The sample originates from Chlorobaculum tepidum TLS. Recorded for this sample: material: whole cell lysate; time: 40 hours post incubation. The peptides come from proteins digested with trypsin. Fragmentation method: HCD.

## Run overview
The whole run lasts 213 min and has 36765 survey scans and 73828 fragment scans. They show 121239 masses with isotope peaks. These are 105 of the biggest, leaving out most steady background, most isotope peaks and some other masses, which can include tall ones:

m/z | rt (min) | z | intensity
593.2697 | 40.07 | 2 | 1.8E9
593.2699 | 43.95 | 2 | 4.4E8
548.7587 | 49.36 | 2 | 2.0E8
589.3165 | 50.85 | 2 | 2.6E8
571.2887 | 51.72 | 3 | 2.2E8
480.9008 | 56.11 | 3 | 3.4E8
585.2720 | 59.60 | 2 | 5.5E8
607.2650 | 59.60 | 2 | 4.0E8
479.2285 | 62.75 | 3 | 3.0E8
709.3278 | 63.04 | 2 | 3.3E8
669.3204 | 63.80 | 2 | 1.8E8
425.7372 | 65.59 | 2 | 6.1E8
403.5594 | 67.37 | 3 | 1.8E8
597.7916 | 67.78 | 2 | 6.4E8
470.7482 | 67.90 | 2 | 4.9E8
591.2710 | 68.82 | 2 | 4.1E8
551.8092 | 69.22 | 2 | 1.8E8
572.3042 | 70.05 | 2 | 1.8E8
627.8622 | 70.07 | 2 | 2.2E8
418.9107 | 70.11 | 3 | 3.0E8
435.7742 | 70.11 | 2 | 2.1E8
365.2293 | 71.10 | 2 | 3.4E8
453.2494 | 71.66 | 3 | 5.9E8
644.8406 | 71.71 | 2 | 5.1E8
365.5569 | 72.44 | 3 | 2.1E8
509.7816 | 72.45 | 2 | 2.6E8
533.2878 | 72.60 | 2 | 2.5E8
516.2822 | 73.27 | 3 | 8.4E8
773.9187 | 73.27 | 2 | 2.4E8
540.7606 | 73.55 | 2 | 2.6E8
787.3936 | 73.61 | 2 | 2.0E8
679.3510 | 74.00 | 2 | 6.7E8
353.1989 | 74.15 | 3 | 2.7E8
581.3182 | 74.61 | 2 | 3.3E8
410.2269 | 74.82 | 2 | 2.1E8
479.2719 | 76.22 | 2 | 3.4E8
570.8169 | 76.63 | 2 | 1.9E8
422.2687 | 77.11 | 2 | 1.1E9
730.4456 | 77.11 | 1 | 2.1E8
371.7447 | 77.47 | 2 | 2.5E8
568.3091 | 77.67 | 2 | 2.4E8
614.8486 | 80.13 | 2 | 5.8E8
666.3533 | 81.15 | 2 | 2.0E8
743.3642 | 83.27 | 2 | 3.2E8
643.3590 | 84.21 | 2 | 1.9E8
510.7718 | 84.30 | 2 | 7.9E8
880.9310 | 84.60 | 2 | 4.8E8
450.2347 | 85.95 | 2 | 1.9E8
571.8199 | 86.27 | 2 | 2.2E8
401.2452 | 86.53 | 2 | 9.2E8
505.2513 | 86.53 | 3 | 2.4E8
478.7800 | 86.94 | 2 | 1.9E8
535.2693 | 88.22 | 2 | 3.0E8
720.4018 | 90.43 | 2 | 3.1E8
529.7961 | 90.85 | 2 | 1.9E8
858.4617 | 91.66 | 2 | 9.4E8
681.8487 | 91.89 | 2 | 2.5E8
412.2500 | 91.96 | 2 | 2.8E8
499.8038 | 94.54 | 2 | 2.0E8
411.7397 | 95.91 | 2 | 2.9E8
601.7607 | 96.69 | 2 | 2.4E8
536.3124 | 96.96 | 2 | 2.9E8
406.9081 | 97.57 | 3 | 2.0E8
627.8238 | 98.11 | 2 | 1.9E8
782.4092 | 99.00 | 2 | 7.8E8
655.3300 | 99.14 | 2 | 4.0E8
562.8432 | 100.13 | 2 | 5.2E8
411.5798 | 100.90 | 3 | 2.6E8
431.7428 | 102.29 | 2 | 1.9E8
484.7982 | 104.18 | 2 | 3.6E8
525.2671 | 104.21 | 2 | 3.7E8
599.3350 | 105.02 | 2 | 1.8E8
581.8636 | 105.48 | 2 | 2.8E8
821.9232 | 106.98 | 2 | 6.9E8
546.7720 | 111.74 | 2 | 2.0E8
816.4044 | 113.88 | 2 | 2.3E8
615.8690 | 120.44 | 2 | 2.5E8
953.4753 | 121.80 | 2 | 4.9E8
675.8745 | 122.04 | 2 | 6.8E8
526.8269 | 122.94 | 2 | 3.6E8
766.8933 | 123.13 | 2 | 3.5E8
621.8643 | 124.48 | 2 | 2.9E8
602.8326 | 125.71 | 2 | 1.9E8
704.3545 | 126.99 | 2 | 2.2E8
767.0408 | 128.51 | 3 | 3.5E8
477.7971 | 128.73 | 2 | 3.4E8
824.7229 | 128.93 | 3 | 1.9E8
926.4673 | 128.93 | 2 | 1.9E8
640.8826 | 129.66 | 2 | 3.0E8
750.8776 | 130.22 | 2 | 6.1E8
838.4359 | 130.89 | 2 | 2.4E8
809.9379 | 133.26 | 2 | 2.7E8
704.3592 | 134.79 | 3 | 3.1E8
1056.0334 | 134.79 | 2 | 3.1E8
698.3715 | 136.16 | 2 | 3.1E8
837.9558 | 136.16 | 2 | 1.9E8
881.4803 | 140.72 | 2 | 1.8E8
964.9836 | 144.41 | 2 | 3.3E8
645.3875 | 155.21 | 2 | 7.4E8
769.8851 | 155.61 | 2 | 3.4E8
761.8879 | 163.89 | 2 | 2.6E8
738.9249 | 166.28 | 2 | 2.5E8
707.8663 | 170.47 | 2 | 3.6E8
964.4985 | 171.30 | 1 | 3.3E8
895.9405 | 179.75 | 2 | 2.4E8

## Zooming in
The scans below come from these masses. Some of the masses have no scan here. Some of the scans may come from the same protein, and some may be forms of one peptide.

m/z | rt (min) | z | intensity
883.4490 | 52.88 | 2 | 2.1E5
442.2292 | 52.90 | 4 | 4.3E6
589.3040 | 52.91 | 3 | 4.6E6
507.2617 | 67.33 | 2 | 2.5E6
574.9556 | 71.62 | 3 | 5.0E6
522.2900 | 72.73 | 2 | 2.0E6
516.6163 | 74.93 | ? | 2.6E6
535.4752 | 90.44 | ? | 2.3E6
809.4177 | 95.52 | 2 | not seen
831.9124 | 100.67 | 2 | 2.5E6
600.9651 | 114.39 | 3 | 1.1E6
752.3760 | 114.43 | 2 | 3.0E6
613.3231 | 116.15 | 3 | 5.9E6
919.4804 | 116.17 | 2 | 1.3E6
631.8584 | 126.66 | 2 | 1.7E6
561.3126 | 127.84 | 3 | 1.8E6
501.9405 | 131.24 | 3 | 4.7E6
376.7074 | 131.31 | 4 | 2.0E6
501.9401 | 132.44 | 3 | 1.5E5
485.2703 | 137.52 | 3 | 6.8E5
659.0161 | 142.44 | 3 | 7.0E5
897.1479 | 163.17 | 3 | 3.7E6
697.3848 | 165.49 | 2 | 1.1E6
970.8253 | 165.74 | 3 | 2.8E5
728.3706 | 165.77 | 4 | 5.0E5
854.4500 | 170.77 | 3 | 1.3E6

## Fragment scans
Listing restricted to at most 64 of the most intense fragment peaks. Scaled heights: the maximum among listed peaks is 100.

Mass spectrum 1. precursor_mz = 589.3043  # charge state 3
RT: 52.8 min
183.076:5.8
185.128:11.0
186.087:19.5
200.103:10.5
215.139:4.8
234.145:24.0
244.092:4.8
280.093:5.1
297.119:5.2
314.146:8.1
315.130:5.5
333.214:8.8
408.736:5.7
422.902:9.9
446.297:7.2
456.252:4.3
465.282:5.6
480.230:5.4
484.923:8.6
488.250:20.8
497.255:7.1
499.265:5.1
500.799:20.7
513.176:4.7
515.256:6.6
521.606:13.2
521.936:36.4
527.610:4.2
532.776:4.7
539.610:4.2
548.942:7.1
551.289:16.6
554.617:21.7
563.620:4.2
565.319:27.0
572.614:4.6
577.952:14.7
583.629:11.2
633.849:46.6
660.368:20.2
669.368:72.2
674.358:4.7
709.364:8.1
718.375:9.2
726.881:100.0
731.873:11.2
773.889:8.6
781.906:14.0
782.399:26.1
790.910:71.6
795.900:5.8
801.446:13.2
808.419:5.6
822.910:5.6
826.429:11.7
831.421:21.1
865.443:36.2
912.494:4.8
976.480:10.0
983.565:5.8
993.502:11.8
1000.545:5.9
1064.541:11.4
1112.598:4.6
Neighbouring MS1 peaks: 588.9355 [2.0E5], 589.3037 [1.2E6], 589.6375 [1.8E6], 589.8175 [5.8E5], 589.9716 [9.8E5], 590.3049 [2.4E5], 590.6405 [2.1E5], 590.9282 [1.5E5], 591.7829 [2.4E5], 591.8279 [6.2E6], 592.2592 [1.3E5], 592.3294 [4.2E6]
Candidate sequences:
* NAQDAHEAIRPTSVTR [99%]
Ion assignments:
ion	m/z
y13++	726.88
y12++	669.37
y14++	790.91
y11++	633.85
y10++	565.32
y14-NH3++	782.40
y9++	500.80
y6+	660.37
b2+	186.09
y15+++	551.29
y14-H2O++	781.91
y15++	826.43
p-NH3+++	583.63
AQ internal	200.10
y13-NH3++	718.38
y13+++	484.92
b3+	314.15
y9-NH3+	983.57
y7++	408.74
y8++	465.28
AQD internal	315.13
b3-NH3+	297.12
QD internal	244.09
y10-NH3+	1112.60
y14+++	527.61
Further peaks fit a co-eluting peptide: IAQGM(+15.99)NTLVSK, 2+, precursor 589.32. Ions: b2+ 185.13, y2+ 234.15, y3+ 333.21, y4+ 446.30, y7+ 808.42, y8+ 865.44, y9+ 993.50, y10+ 1064.54

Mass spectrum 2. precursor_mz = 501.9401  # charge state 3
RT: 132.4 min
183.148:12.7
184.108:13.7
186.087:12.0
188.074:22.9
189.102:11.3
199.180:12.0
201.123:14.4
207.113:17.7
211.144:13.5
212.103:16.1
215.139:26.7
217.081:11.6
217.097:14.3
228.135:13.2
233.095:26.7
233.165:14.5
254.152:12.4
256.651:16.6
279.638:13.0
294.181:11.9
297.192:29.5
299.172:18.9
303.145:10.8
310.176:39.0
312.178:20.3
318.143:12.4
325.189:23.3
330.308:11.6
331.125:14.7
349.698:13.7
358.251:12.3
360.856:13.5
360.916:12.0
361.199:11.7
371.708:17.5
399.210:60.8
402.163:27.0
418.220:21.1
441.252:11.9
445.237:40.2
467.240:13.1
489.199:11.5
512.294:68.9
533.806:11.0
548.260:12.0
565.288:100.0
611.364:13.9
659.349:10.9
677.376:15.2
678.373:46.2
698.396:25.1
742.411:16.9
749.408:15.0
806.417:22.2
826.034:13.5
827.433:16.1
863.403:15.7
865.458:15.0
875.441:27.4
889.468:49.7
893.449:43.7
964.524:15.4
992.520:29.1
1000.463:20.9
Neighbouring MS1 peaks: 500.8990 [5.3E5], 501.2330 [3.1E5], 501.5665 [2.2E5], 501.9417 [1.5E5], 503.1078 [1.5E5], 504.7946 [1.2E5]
Candidate sequences:
* FYRPLESVLSHR [99%]
Ion assignments:
ion	m/z
y4+	512.29
y3+	399.21
b7+	893.45
b8+	992.52
b7-H2O+	875.44
y6+	698.40
b6+	806.42
y2+	312.18
y4++	256.65
y7+	827.43
a8+	964.52
b5+	677.38
a7+	865.46
y5+	611.36
y6++	349.70
b3+	467.24

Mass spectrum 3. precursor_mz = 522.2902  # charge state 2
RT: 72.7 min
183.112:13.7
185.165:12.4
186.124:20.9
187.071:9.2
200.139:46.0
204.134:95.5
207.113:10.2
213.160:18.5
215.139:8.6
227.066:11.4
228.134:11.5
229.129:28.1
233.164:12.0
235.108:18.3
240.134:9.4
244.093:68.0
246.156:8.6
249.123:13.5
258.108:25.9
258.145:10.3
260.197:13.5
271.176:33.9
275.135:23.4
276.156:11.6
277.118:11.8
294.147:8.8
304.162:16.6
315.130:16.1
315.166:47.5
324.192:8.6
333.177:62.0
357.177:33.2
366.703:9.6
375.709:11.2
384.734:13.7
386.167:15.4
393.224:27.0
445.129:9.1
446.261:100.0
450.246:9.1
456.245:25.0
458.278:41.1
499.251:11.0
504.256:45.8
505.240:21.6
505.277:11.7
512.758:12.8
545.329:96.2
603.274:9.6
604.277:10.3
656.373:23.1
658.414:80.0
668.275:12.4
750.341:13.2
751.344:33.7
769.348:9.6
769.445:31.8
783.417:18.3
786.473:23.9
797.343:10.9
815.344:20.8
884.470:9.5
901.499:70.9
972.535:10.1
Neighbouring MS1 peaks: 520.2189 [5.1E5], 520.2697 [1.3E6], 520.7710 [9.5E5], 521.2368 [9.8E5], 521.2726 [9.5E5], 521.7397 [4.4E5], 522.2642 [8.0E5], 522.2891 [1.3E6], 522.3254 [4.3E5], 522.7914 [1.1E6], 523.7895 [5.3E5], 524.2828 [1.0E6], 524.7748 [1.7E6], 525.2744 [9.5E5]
Candidate sequences:
* AADQLVLEGK [99%]
Ion assignments:
ion	m/z
y4+	446.26
y5+	545.33
y2+	204.13
y6+	658.41
y8+	901.50
DQ internal	244.09
y3+	333.18
y3-H2O+	315.17
DQL internal	357.18
y7-NH3+	769.45
b3+	258.11
DQLV internal	456.25
y7+	786.47
y2-H2O+	186.12
LV internal	213.16
ADQ internal	315.13
b4+	386.17
y7-H2O++	384.73
LV-CO internal	185.17
b5+	499.25
y9+	972.54
y8-NH3+	884.47
AD internal	187.07

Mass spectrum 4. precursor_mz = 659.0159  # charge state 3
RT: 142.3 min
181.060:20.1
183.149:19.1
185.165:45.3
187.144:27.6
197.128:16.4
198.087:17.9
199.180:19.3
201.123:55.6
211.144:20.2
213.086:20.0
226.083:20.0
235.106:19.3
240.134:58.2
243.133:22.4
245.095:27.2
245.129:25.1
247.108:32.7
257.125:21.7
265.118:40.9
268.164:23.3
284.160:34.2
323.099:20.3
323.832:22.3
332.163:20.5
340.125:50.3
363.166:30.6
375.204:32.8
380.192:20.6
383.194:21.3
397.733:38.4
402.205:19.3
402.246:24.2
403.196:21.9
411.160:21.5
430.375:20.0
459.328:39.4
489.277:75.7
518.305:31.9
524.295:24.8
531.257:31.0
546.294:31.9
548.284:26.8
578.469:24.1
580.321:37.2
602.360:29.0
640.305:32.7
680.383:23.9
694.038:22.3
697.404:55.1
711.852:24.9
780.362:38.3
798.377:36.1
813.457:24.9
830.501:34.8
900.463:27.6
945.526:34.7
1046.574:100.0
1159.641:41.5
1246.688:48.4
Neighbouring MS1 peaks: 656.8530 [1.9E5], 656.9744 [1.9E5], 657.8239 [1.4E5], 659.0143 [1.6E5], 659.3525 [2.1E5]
Candidate sequences:
* QNNASTISITDELEKLAK [90%]
Ion assignments:
ion	m/z
y9+	1046.57
y2-NH3+	201.12
b3-NH3+	340.13
y11+	1246.69
y10+	1159.64
y4+	459.33
y10++	580.32
b8-H2O+	798.38
y7+	830.50
y8+	945.53
y7-NH3+	813.46
y12++	680.38
b4-NH3+	411.16
b2-NH3+	226.08
Further peaks fit a co-eluting peptide: VTHLFVPM(+15.99)ASGAM(+15.99)ISGIGR, 3+, precursor 659.34. Ions: y4+ 402.25, y5+ 489.28, y6+ 602.36, b6+ 697.40

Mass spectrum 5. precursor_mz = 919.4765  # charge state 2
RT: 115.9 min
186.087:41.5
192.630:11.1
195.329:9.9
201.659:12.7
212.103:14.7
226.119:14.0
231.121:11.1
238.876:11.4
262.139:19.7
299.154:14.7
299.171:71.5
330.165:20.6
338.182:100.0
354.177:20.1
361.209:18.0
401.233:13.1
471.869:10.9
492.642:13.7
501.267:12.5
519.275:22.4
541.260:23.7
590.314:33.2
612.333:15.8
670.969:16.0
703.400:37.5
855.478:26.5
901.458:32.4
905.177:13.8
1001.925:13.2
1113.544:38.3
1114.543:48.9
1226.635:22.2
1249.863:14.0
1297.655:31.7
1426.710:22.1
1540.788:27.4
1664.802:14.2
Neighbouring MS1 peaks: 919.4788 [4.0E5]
Candidate sequences:
* NAIIEAIGHPQQIDYR [90%]
Ion assignments:
ion	m/z
y2+	338.18
b3+	299.17
y9+ isotope	1114.54
b2+	186.09
y9+	1113.54
y7-H2O+	901.46
y11+	1297.66
y10+	1226.64
y12+	1426.71
PQQ internal	354.18
b6+	612.33
PQ internal	226.12

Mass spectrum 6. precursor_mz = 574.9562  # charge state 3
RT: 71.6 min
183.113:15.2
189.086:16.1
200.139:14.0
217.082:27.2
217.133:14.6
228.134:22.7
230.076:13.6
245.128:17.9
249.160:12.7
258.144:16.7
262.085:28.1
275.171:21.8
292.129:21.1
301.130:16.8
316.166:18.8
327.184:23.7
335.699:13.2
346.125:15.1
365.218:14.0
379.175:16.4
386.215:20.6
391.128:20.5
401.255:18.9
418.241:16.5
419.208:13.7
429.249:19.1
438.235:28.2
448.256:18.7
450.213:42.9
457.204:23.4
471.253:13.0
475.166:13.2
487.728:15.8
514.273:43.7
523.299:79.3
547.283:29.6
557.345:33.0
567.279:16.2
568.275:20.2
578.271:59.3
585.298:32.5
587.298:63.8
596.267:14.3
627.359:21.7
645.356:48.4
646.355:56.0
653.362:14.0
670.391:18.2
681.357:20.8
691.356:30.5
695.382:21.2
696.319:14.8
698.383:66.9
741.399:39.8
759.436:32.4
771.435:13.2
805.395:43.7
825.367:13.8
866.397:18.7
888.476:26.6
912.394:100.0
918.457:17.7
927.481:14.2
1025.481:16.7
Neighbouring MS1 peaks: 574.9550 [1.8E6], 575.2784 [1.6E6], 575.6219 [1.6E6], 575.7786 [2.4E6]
Candidate sequences:
* LKNDNIISEEEYQK [99%]
Ion assignments:
ion	m/z
y7+	912.39
b6+	698.38
y13++	805.40
b9++	514.27
b5+	585.30
y3+	438.24
NDNI internal	457.20
y2+	275.17
b6-NH3+	681.36
b5-NH3+	568.28
a6+	670.39
y8+	1025.48
y2-NH3+	258.14
y4+	567.28
SEE internal	346.13
y5+	696.32
y6+	825.37
SEEE internal	475.17
b4+	471.25
Further peaks fit a co-eluting peptide: M(+15.99)NELVEAATR, 2+, precursor 575.28. Ions: b2+ 262.09, b3+ 391.13, y4+ 418.24, y5+ 547.28, y6+ 646.36, y7+ 759.44, y8+ 888.48

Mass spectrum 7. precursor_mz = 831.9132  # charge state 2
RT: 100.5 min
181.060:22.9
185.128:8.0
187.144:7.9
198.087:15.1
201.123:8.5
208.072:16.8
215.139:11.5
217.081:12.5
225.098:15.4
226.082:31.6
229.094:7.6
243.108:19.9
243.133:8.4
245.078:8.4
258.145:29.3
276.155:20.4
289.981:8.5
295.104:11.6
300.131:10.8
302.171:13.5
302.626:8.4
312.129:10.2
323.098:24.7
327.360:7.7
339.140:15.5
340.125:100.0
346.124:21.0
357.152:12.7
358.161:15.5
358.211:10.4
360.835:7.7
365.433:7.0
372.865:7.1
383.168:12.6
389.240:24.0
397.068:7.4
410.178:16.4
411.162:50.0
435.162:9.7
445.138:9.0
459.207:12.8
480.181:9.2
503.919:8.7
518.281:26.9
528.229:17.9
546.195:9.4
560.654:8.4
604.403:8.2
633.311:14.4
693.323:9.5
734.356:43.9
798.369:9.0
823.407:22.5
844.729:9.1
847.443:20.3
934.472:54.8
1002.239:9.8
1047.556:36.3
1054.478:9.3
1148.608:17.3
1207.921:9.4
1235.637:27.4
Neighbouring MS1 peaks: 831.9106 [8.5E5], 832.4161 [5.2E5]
Relative to scan 4, the neutral mass is about 312.21 Da lighter. Moved by the same mass: scan 4's y7+ to 518.28 (y4+ here), y8+ to 633.31 (y5+ here), y9+ to 734.36 (y6+ here), y10+ to 847.44 (y7+ here), y11+ to 934.47 (y8+ here).
Candidate sequences:
* QNNASTISITDELEK [99%]
Ion assignments:
ion	m/z
b3-NH3+	340.13
y8+	934.47
b4-NH3+	411.16
y6+	734.36
y9+	1047.56
b2-NH3+	226.08
y2-H2O+	258.15
y11+	1235.64
y4+	518.28
y3+	389.24
TDE internal	346.12
y2+	276.16
y7+	847.44
b2+	243.11
y10+	1148.61
b4-H2O+	410.18
b3-H2O+	339.14
DEL internal	358.16
b2-H2O+	225.10
y5+	633.31
STI internal	302.17
ITDE internal	459.21
b3+	357.15
TD internal	217.08
TI internal	215.14
NNA internal	300.13
b8-H2O+	798.37
IS internal	201.12
EL internal	243.13
DE internal	245.08
TI-CO internal	187.14
NN internal	229.09

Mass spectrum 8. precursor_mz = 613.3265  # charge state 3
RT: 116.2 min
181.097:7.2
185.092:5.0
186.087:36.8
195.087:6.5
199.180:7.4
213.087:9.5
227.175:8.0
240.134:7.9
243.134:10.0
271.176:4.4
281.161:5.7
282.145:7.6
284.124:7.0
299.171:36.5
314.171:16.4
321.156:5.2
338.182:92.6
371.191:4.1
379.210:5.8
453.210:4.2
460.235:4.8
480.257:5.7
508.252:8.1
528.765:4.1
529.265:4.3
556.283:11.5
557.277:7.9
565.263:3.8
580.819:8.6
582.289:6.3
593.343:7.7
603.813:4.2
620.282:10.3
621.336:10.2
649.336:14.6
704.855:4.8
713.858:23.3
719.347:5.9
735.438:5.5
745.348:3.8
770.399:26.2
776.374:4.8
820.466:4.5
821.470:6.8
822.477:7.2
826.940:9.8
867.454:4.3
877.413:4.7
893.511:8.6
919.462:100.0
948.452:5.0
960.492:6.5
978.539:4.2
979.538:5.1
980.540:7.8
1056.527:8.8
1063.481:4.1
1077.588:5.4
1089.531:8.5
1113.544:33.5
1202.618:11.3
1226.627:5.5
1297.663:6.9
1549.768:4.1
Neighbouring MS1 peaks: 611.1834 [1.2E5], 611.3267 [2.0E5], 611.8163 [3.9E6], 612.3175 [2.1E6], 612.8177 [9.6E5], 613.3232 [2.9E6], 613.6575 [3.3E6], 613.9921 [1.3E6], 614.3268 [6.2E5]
Same neutral mass as scan 5, at another charge and at about the same time. Recurring here: that scan's b2+, b3+, y2+, y9+, y10+ and y11+.
Candidate sequences:
* NAIIEAIGHPQQIDYR [90%]
Ion assignments:
ion	m/z
y7+	919.46
y2+	338.18
b2+	186.09
b3+	299.17
y9+	1113.54
y13++	770.40
y12++	713.86
IEA internal	314.17
y11++	649.34
IE internal	243.13
y14++	826.94
y8+	1056.53
II internal	227.18
y9++	557.28
b3-NH3+	282.15
II-CO internal	199.18
y11+	1297.66
GH internal	195.09
PQQID internal	582.29
AIGH internal	379.21
b3-H2O+	281.16
y10+	1226.63
y2-NH3+	321.16
y12-H2O++	704.86
y7++	460.24
a3+	271.18
y8++ isotope	529.27
y3+	453.21
EAIG internal	371.19
y8++	528.77
PQQIDY internal	745.35

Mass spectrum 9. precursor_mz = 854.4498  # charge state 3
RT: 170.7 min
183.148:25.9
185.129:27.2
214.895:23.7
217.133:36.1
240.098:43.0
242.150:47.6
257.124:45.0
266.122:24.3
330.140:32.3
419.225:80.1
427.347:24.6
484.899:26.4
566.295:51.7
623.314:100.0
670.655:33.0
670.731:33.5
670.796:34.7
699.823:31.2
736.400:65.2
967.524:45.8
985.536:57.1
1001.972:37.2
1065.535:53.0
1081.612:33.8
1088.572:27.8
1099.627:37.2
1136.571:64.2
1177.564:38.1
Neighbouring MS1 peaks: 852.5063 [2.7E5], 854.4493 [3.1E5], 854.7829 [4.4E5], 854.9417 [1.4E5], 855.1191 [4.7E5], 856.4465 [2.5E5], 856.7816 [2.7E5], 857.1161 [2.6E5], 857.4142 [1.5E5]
Candidate sequences:
* QPLPFTTSLLQQAASNQLGFGSQK [90%]
Ion assignments:
ion	m/z
y6+	623.31
y4+	419.23
y7+	736.40
y11+	1136.57
b9+	985.54
y10+	1065.54
y5+	566.30
LQ internal	242.15
b9-H2O+	967.52
QQ internal	257.12
SNQ internal	330.14

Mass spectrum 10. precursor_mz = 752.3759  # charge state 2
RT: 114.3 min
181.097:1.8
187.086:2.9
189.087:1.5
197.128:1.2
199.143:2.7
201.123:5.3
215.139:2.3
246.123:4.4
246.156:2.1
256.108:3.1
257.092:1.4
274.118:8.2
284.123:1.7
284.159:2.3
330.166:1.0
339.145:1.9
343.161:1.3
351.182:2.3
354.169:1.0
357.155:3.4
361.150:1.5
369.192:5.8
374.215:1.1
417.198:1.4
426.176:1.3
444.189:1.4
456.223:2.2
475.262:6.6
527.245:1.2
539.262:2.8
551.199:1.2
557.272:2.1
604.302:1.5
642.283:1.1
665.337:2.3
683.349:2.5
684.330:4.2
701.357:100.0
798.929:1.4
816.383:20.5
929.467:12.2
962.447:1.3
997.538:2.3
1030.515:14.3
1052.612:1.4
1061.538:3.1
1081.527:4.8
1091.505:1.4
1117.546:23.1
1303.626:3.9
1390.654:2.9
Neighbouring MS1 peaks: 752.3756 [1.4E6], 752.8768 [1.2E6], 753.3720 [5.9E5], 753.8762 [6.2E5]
Candidate sequences:
* LSWSTLDPETQAR [99%]
Ion assignments:
ion	m/z
y6+	701.36
y10+	1117.55
y7+	816.38
y9+	1030.52
y8+	929.47
SW internal	274.12
y4+	475.26
b3-H2O+	369.19
b2+	201.12
SW-CO internal	246.12
y6-NH3+	684.33
y11+	1303.63
SW-H2O internal	256.11
y12+	1390.65
y6-H2O+	683.35
TL internal	215.14
y6++	351.18
b4-H2O+	456.22
b5-H2O+	557.27
y2+	246.16
y5+	604.30
ST internal	189.09
SWS internal	361.15
STLD internal	417.20
TL-H2O internal	197.13
PETQA internal	527.25
y3+	374.22
TLD internal	330.17

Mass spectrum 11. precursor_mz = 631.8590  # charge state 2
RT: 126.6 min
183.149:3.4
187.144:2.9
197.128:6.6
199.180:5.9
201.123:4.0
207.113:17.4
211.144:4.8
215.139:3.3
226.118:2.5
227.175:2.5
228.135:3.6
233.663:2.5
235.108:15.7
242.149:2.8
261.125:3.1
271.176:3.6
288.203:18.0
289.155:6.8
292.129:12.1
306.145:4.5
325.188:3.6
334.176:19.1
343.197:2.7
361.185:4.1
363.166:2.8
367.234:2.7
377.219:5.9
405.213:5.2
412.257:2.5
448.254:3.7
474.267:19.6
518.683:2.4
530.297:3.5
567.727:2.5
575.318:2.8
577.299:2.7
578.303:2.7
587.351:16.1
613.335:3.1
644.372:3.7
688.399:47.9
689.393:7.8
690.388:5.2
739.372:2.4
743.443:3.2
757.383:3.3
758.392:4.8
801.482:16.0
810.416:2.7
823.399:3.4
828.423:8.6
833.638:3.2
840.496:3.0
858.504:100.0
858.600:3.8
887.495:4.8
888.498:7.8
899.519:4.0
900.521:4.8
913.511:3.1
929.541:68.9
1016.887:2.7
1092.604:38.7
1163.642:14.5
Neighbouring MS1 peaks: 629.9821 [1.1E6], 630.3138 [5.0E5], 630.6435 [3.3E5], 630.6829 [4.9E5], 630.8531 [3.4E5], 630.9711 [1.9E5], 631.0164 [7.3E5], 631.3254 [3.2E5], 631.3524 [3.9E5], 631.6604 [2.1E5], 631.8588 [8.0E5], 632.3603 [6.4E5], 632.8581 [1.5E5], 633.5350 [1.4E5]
Candidate sequences:
* VAYAGLTLGELR [99%]
Ion assignments:
ion	m/z
y8+	858.50
y9+	929.54
y6+	688.40
y10+	1092.60
y4+	474.27
b3+	334.18
y2+	288.20
AY-CO internal	207.11
y5+	587.35
y7+	801.48
AY internal	235.11
y11+	1163.64
YAG internal	292.13
LT-H2O internal	197.13
a4+	377.22
b4+	405.21
AYA internal	306.15
y2-NH3+	271.18
LT internal	215.14
y8-H2O+	840.50
LT-CO internal	187.14
b6+	575.32
AGL internal	242.15
AYAG internal	363.17
AGLT internal	343.20

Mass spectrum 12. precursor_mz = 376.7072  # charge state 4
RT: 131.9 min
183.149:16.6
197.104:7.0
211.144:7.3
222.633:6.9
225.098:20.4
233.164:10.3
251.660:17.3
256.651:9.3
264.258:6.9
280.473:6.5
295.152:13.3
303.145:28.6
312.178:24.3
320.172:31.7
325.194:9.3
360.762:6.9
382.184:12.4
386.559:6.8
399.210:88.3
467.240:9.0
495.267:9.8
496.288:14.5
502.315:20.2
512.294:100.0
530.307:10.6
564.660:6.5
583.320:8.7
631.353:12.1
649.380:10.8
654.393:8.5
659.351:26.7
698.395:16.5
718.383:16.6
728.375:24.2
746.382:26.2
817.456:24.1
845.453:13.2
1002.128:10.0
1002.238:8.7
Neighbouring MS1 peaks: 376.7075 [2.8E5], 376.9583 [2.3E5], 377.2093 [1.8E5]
Same neutral mass as scan 2, at another charge. Recurring here: that scan's b3+, y2+, y3+, y4+, y4++ and y6+.
Candidate sequences:
* FYRPLESVLSHR [90%]
Ion assignments:
ion	m/z
y4+	512.29
y3+	399.21
YR internal	320.17
y2+	312.18
SH internal	225.10
PL-CO internal	183.15
y6+	698.40
RPLE internal	496.29
y2-NH3+	295.15
y3-NH3+	382.18
YRPL internal	530.31
y4-NH3+	495.27
y4++	256.65
b3+	467.24
PL internal	211.14
SH-CO internal	197.10

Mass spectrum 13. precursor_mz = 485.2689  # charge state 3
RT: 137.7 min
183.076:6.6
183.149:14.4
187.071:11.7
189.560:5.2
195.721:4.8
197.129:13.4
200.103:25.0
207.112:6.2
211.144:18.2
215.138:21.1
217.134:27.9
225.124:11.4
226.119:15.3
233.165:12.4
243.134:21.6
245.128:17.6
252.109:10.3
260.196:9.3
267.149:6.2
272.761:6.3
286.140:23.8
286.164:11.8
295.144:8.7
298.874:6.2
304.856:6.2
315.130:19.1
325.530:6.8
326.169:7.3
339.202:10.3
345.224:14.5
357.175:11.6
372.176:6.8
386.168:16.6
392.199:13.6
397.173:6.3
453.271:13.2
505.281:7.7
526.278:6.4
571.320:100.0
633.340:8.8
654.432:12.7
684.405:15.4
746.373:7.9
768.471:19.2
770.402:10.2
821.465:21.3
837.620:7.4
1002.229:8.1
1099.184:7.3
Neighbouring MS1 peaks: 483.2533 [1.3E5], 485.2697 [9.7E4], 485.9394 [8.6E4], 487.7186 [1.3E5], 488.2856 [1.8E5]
Candidate sequences:
* ATGNKVLFPGFFR [80%]
Ion assignments:
ion	m/z
b6+	571.32
b7+	684.41
b6++	286.16
y6+	770.40
y4+	526.28

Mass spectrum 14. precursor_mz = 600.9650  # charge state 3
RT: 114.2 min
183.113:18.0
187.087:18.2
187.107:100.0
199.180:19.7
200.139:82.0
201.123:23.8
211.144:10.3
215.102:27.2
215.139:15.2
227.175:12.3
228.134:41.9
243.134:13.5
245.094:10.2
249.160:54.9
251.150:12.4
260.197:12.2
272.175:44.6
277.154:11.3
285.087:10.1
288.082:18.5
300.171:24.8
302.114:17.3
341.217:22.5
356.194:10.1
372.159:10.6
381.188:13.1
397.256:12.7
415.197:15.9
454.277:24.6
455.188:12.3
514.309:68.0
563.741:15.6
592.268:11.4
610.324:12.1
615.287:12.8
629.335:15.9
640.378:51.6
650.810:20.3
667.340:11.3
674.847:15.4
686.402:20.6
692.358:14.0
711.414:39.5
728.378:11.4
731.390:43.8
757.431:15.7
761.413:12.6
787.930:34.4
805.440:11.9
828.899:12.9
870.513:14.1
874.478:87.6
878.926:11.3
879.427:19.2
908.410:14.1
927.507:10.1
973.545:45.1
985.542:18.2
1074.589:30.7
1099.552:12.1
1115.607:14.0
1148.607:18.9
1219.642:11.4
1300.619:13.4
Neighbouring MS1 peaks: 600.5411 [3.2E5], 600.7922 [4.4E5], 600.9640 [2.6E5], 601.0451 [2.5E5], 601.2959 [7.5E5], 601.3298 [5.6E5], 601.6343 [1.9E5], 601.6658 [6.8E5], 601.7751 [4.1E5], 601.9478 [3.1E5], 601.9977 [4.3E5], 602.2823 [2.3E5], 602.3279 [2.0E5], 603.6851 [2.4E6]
Candidate sequences:
* YLGDDYTVYASVGHIK [99%]
Ion assignments:
ion	m/z
y8+	874.48
a2+	249.16
y6+	640.38
y9+	973.55
y7+	711.41
y10+	1074.59
y4+	454.28
GDD internal	288.08
SVGH internal	381.19
y3+	397.26
y2+	260.20
y11-H2O++	610.32
y11-H2O+	1219.64
b2+	277.15
Further peaks fit a co-eluting peptide: NLILEAYDLKDPNRK, 3+, precursor 601.33. Ions: b2+ 228.13, b3+ 341.22, y4+ 514.31, y5+ 629.34, y6+ 757.43, y7+ 870.51, y8+ 985.54, y9+ 1148.61

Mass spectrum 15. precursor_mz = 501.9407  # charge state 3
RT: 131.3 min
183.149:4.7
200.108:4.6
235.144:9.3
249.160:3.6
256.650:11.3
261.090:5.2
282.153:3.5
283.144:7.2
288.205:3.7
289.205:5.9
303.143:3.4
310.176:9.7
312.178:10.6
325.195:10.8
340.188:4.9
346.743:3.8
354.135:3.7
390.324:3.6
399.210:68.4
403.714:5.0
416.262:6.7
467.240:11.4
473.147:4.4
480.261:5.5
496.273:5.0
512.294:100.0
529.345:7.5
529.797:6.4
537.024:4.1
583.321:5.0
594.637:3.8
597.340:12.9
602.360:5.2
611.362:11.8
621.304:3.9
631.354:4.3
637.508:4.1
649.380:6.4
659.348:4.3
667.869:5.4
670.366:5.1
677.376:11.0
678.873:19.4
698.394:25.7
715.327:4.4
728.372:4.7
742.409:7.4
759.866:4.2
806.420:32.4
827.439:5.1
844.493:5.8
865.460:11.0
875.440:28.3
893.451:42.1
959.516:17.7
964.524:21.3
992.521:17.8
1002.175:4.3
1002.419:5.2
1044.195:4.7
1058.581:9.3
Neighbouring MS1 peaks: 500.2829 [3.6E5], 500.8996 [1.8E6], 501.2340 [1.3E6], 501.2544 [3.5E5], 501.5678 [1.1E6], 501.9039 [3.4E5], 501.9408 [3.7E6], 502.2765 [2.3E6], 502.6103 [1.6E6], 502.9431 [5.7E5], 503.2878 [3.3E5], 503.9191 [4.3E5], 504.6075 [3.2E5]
The same neutral mass as scan 12, at another charge. The peaks in common include scan 12's b3+, y2+, y3+, y4+, y4++ and y6+.
Candidate sequences:
* FYRPLESVLSHR [99%]
Ion assignments:
ion	m/z
y4+	512.29
y3+	399.21
b7+	893.45
b6+	806.42
b7-H2O+	875.44
y6+	698.39
a8+	964.52
y11++	678.87
b8+	992.52
y10++	597.34
y5+	611.36
b3+	467.24
y4++	256.65
a7+	865.46
b5+	677.38
y2+	312.18
a2+	283.14
a5+	649.38
y7+	827.44
b6++	403.71
PLE internal	340.19
y3++	200.11

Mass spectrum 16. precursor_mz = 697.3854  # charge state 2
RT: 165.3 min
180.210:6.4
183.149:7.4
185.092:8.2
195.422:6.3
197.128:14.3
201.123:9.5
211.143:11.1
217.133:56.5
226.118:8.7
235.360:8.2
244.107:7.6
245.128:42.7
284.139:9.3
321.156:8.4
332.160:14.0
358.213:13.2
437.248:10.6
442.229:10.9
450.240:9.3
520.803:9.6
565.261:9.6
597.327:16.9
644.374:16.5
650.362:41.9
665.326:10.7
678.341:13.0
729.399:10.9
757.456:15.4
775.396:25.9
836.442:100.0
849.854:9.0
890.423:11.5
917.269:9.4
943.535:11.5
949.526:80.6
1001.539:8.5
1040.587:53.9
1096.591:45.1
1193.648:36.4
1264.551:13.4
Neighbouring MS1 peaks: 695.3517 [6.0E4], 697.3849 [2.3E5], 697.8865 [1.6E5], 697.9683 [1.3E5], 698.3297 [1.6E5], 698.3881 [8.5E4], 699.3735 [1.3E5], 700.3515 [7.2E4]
Candidate sequences:
* ISPFLWNVVYR [99%]
Ion assignments:
ion	m/z
y6+	836.44
y7+	949.53
PF-CO internal	217.13
y8+	1096.59
PF internal	245.13
y5+	650.36
y9+	1193.65
y9++	597.33
SPF internal	332.16
PFL internal	358.21
y3+	437.25
b2+	201.12
y2-NH3+	321.16
SP internal	185.09

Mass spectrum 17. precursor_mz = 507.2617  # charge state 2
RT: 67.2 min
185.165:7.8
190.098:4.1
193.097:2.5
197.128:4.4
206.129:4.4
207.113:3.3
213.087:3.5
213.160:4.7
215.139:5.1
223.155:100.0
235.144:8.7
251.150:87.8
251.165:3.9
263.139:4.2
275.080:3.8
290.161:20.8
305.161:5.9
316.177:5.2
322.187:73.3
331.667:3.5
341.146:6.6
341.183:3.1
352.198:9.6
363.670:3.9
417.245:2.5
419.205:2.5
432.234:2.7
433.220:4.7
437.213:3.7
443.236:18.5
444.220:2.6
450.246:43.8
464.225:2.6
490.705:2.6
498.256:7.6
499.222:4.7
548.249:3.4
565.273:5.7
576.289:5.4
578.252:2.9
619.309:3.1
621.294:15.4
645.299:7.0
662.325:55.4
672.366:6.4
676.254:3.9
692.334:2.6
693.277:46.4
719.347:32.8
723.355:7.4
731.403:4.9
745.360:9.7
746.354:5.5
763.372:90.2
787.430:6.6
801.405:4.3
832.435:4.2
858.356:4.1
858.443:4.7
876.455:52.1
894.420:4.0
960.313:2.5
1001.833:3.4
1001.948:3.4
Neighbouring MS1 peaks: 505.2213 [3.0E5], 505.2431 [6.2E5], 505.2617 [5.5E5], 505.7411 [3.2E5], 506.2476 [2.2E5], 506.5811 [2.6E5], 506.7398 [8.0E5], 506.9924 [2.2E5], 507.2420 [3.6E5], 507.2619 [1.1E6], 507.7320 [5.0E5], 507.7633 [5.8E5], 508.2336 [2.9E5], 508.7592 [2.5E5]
Candidate sequences:
* HLTPDQFR [99%]
Ion assignments:
ion	m/z
a2+	223.16
y6+	763.37
b2+	251.15
y2+	322.19
y5+	662.33
y7+	876.46
y3+	450.25
y6-H2O+	745.36
b3+	352.20
p-H2O++	498.26
y5-NH3+	645.30
PDQ internal	341.15
y2-NH3+	305.16
y4+	565.27
y6-NH3+	746.35
LT internal	215.14
y7-H2O+	858.44
y3-NH3+	433.22
LT-H2O internal	197.13
y5++	331.67
PD internal	213.09
y4-NH3+	548.25
y3-H2O+	432.23
b6+	692.33

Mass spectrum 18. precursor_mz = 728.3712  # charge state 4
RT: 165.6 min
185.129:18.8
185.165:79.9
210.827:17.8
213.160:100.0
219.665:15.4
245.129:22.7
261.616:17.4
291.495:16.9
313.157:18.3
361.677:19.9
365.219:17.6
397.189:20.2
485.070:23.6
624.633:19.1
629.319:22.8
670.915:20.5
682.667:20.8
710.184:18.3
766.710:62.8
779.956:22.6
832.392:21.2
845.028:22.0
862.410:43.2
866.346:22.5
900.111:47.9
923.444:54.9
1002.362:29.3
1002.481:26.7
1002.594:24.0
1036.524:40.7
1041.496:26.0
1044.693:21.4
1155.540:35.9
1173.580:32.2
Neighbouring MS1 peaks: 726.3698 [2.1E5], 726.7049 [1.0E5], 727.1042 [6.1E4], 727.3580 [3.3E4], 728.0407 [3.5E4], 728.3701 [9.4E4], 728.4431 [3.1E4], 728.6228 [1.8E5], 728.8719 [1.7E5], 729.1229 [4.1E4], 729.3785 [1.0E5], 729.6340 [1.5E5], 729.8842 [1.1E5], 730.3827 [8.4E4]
Candidate sequences:
* VLIATDPDREGEAIAWHISNEIDFAK [90%]
Ion assignments:
ion	m/z
b2+	213.16
a2+	185.17
y20+++	766.71
y8+	923.44
y24+++	900.11
y23+++	862.41
y9+	1036.52
y10+	1173.58
IA internal	185.13
y3+	365.22

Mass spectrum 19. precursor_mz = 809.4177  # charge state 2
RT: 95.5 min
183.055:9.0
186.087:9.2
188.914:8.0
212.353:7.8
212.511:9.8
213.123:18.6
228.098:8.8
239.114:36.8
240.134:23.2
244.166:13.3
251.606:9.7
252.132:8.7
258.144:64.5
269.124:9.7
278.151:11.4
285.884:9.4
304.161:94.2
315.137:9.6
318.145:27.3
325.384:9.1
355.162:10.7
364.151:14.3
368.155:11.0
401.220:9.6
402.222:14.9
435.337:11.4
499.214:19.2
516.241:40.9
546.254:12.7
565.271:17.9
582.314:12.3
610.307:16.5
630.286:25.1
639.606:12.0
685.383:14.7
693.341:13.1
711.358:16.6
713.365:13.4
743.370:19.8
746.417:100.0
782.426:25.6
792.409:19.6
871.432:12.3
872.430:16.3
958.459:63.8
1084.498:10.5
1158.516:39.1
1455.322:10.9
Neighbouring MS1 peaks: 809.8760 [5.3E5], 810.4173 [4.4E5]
Candidate sequences: not identified

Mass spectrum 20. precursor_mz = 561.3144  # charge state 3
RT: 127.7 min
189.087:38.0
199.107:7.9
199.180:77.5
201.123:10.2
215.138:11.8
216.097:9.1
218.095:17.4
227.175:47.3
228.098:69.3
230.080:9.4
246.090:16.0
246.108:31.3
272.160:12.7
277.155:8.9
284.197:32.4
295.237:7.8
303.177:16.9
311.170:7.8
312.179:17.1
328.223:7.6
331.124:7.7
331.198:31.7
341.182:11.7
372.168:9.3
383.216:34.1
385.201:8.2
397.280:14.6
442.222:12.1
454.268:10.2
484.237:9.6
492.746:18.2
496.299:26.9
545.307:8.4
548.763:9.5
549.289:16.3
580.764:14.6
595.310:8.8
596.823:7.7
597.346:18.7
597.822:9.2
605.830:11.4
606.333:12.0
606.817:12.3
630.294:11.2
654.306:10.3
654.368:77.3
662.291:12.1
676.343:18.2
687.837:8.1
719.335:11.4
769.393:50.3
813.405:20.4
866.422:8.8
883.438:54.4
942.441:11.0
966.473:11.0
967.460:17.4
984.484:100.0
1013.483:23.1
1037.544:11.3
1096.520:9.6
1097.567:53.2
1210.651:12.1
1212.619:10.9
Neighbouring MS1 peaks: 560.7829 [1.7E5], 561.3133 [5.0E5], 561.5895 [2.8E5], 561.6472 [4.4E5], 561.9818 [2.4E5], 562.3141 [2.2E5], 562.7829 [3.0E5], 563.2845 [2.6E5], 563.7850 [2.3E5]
Candidate sequences:
* STGLLLLTNDGTLAHR [99%]
Ion assignments:
ion	m/z
y9+	984.48
LL-CO internal	199.18
y6+	654.37
b3-H2O+	228.10
y8+	883.44
y10+	1097.57
y7+	769.39
LL internal	227.18
b2+	189.09
y3+	383.22
GLL internal	284.20
b3+	246.11
y4+	496.30
y5+	597.35
y9++	492.75
y9-NH3+	967.46
y2+	312.18
y10++	549.29
GLLL internal	397.28
TGL internal	272.16
y8++	442.22
y11+	1210.65
y11++ isotope	606.33
LT internal	215.14
b4-H2O+	341.18
y11++	605.83
y9-H2O+	966.47
b5-H2O+	454.27
y9-NH3++	484.24
TN internal	216.10
y7++	385.20
TND internal	331.12
y11-H2O++	596.82
LLT internal	328.22
Further peaks fit a co-eluting peptide: NMIYM(+15.99)AEHMIEQR, 3+, precursor 561.25. Ions: b2+ 246.09, y2+ 303.18, y4+ 545.31, y5+ 676.34, y6+ 813.41, y7+ 942.44, y8+ 1013.48

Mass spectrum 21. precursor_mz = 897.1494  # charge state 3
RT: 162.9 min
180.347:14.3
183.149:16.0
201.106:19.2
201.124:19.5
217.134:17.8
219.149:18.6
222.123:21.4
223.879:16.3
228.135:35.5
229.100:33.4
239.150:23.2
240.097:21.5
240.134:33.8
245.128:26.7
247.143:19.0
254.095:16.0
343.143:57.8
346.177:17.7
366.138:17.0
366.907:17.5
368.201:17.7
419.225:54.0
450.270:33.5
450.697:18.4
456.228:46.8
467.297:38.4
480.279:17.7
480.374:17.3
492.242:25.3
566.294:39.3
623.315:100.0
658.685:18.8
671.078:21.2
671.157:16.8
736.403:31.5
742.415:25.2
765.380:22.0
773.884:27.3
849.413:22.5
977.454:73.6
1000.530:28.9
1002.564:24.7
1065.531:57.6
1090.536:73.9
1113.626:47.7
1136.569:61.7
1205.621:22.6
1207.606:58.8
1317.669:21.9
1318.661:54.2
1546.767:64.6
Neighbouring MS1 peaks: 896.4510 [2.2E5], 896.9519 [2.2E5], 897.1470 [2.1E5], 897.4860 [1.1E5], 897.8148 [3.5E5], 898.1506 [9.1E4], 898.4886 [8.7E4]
Against scan 9, this peptide measures about 128.10 Da heavier. Shared peaks include scan 9's y4+, y5+, y6+, y7+, y10+ and y11+. Shifted by that mass: scan 9's b9+ to 1113.63 (b10+ here).
Candidate sequences:
* KQPLPFTTSLLQQAASNQLGFGSQK [90%]
Ion assignments:
ion	m/z
y6+	623.32
y11+	1136.57
y12+	1207.61
y10+	1065.53
y4+	419.23
b10+	1113.63
y5+	566.29
b4+	467.30
b2-NH3+	240.13
b4-NH3+	450.27
y7+	736.40
PF internal	245.13
b2-H2O+	239.15
SL internal	201.12
PF-CO internal	217.13
PFT internal	346.18
Further peaks fit a co-eluting peptide: VFPMNLIEQEVSTER, 2+, precursor 896.45. Ions: b2+ 247.14, y4+ 492.24, y8+ 977.45, y9+ 1090.54, y11+ 1317.67

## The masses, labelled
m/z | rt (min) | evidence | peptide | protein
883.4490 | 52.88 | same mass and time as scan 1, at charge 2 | NAQDAHEAIRPTSVTR | topA
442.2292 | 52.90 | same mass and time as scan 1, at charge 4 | NAQDAHEAIRPTSVTR | topA
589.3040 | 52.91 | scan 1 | NAQDAHEAIRPTSVTR | topA
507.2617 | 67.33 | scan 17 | HLTPDQFR | topA
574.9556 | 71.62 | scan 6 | LKNDNIISEEEYQK | SHOCT domain-containing protein (Q8KC47)
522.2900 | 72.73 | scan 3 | AADQLVLEGK | rsuA
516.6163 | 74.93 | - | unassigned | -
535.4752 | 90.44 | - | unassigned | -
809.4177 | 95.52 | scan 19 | unassigned | -
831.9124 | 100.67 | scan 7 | QNNASTISITDELEK | SHOCT domain-containing protein (Q8KC47)
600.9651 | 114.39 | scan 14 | YLGDDYTVYASVGHIK | topA
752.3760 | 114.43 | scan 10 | LSWSTLDPETQAR | topA
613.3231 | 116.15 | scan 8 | NAIIEAIGHPQQIDYR | topA
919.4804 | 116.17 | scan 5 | NAIIEAIGHPQQIDYR | topA
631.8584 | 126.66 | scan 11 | VAYAGLTLGELR | rsuA
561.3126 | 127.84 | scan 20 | STGLLLLTNDGTLAHR | rsuA
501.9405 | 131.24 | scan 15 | FYRPLESVLSHR | topA
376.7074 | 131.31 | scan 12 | FYRPLESVLSHR | topA
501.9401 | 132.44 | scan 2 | FYRPLESVLSHR | topA
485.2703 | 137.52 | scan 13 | ATGNKVLFPGFFR (uncertain) | topA, if the peptide is right
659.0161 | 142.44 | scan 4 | QNNASTISITDELEKLAK | SHOCT domain-containing protein (Q8KC47)
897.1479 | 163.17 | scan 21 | KQPLPFTTSLLQQAASNQLGFGSQK | topA
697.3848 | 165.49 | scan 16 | ISPFLWNVVYR | topA
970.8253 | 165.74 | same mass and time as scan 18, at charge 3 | VLIATDPDREGEAIAWHISNEIDFAK | topA
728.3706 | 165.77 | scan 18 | VLIATDPDREGEAIAWHISNEIDFAK | topA
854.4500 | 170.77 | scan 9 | QPLPFTTSLLQQAASNQLGFGSQK | topA

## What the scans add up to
- Scans 1, 2, 5, 8, 9, 10, 12, 14, 15, 16, 17, 18 and 21: 10 peptides of DNA topoisomerase 1 (topA, Q8KGB3). These scans cover residues 30-45, 87-112, 126-141, 160-170, 260-284, 349-364, 372-379, 574-585 and 730-742 of its 799 residues. Scan 13 may belong here too.
- Scans 3, 11 and 20: 3 peptides of Pseudouridine synthase (rsuA, Q8KF53). These scans cover residues 26-35, 115-130 and 214-225 of its 247 residues.
- Scans 4, 6 and 7: 3 peptides of SHOCT domain-containing protein (CT1579, Q8KC47). These scans cover residues 78-109 of its 117 residues.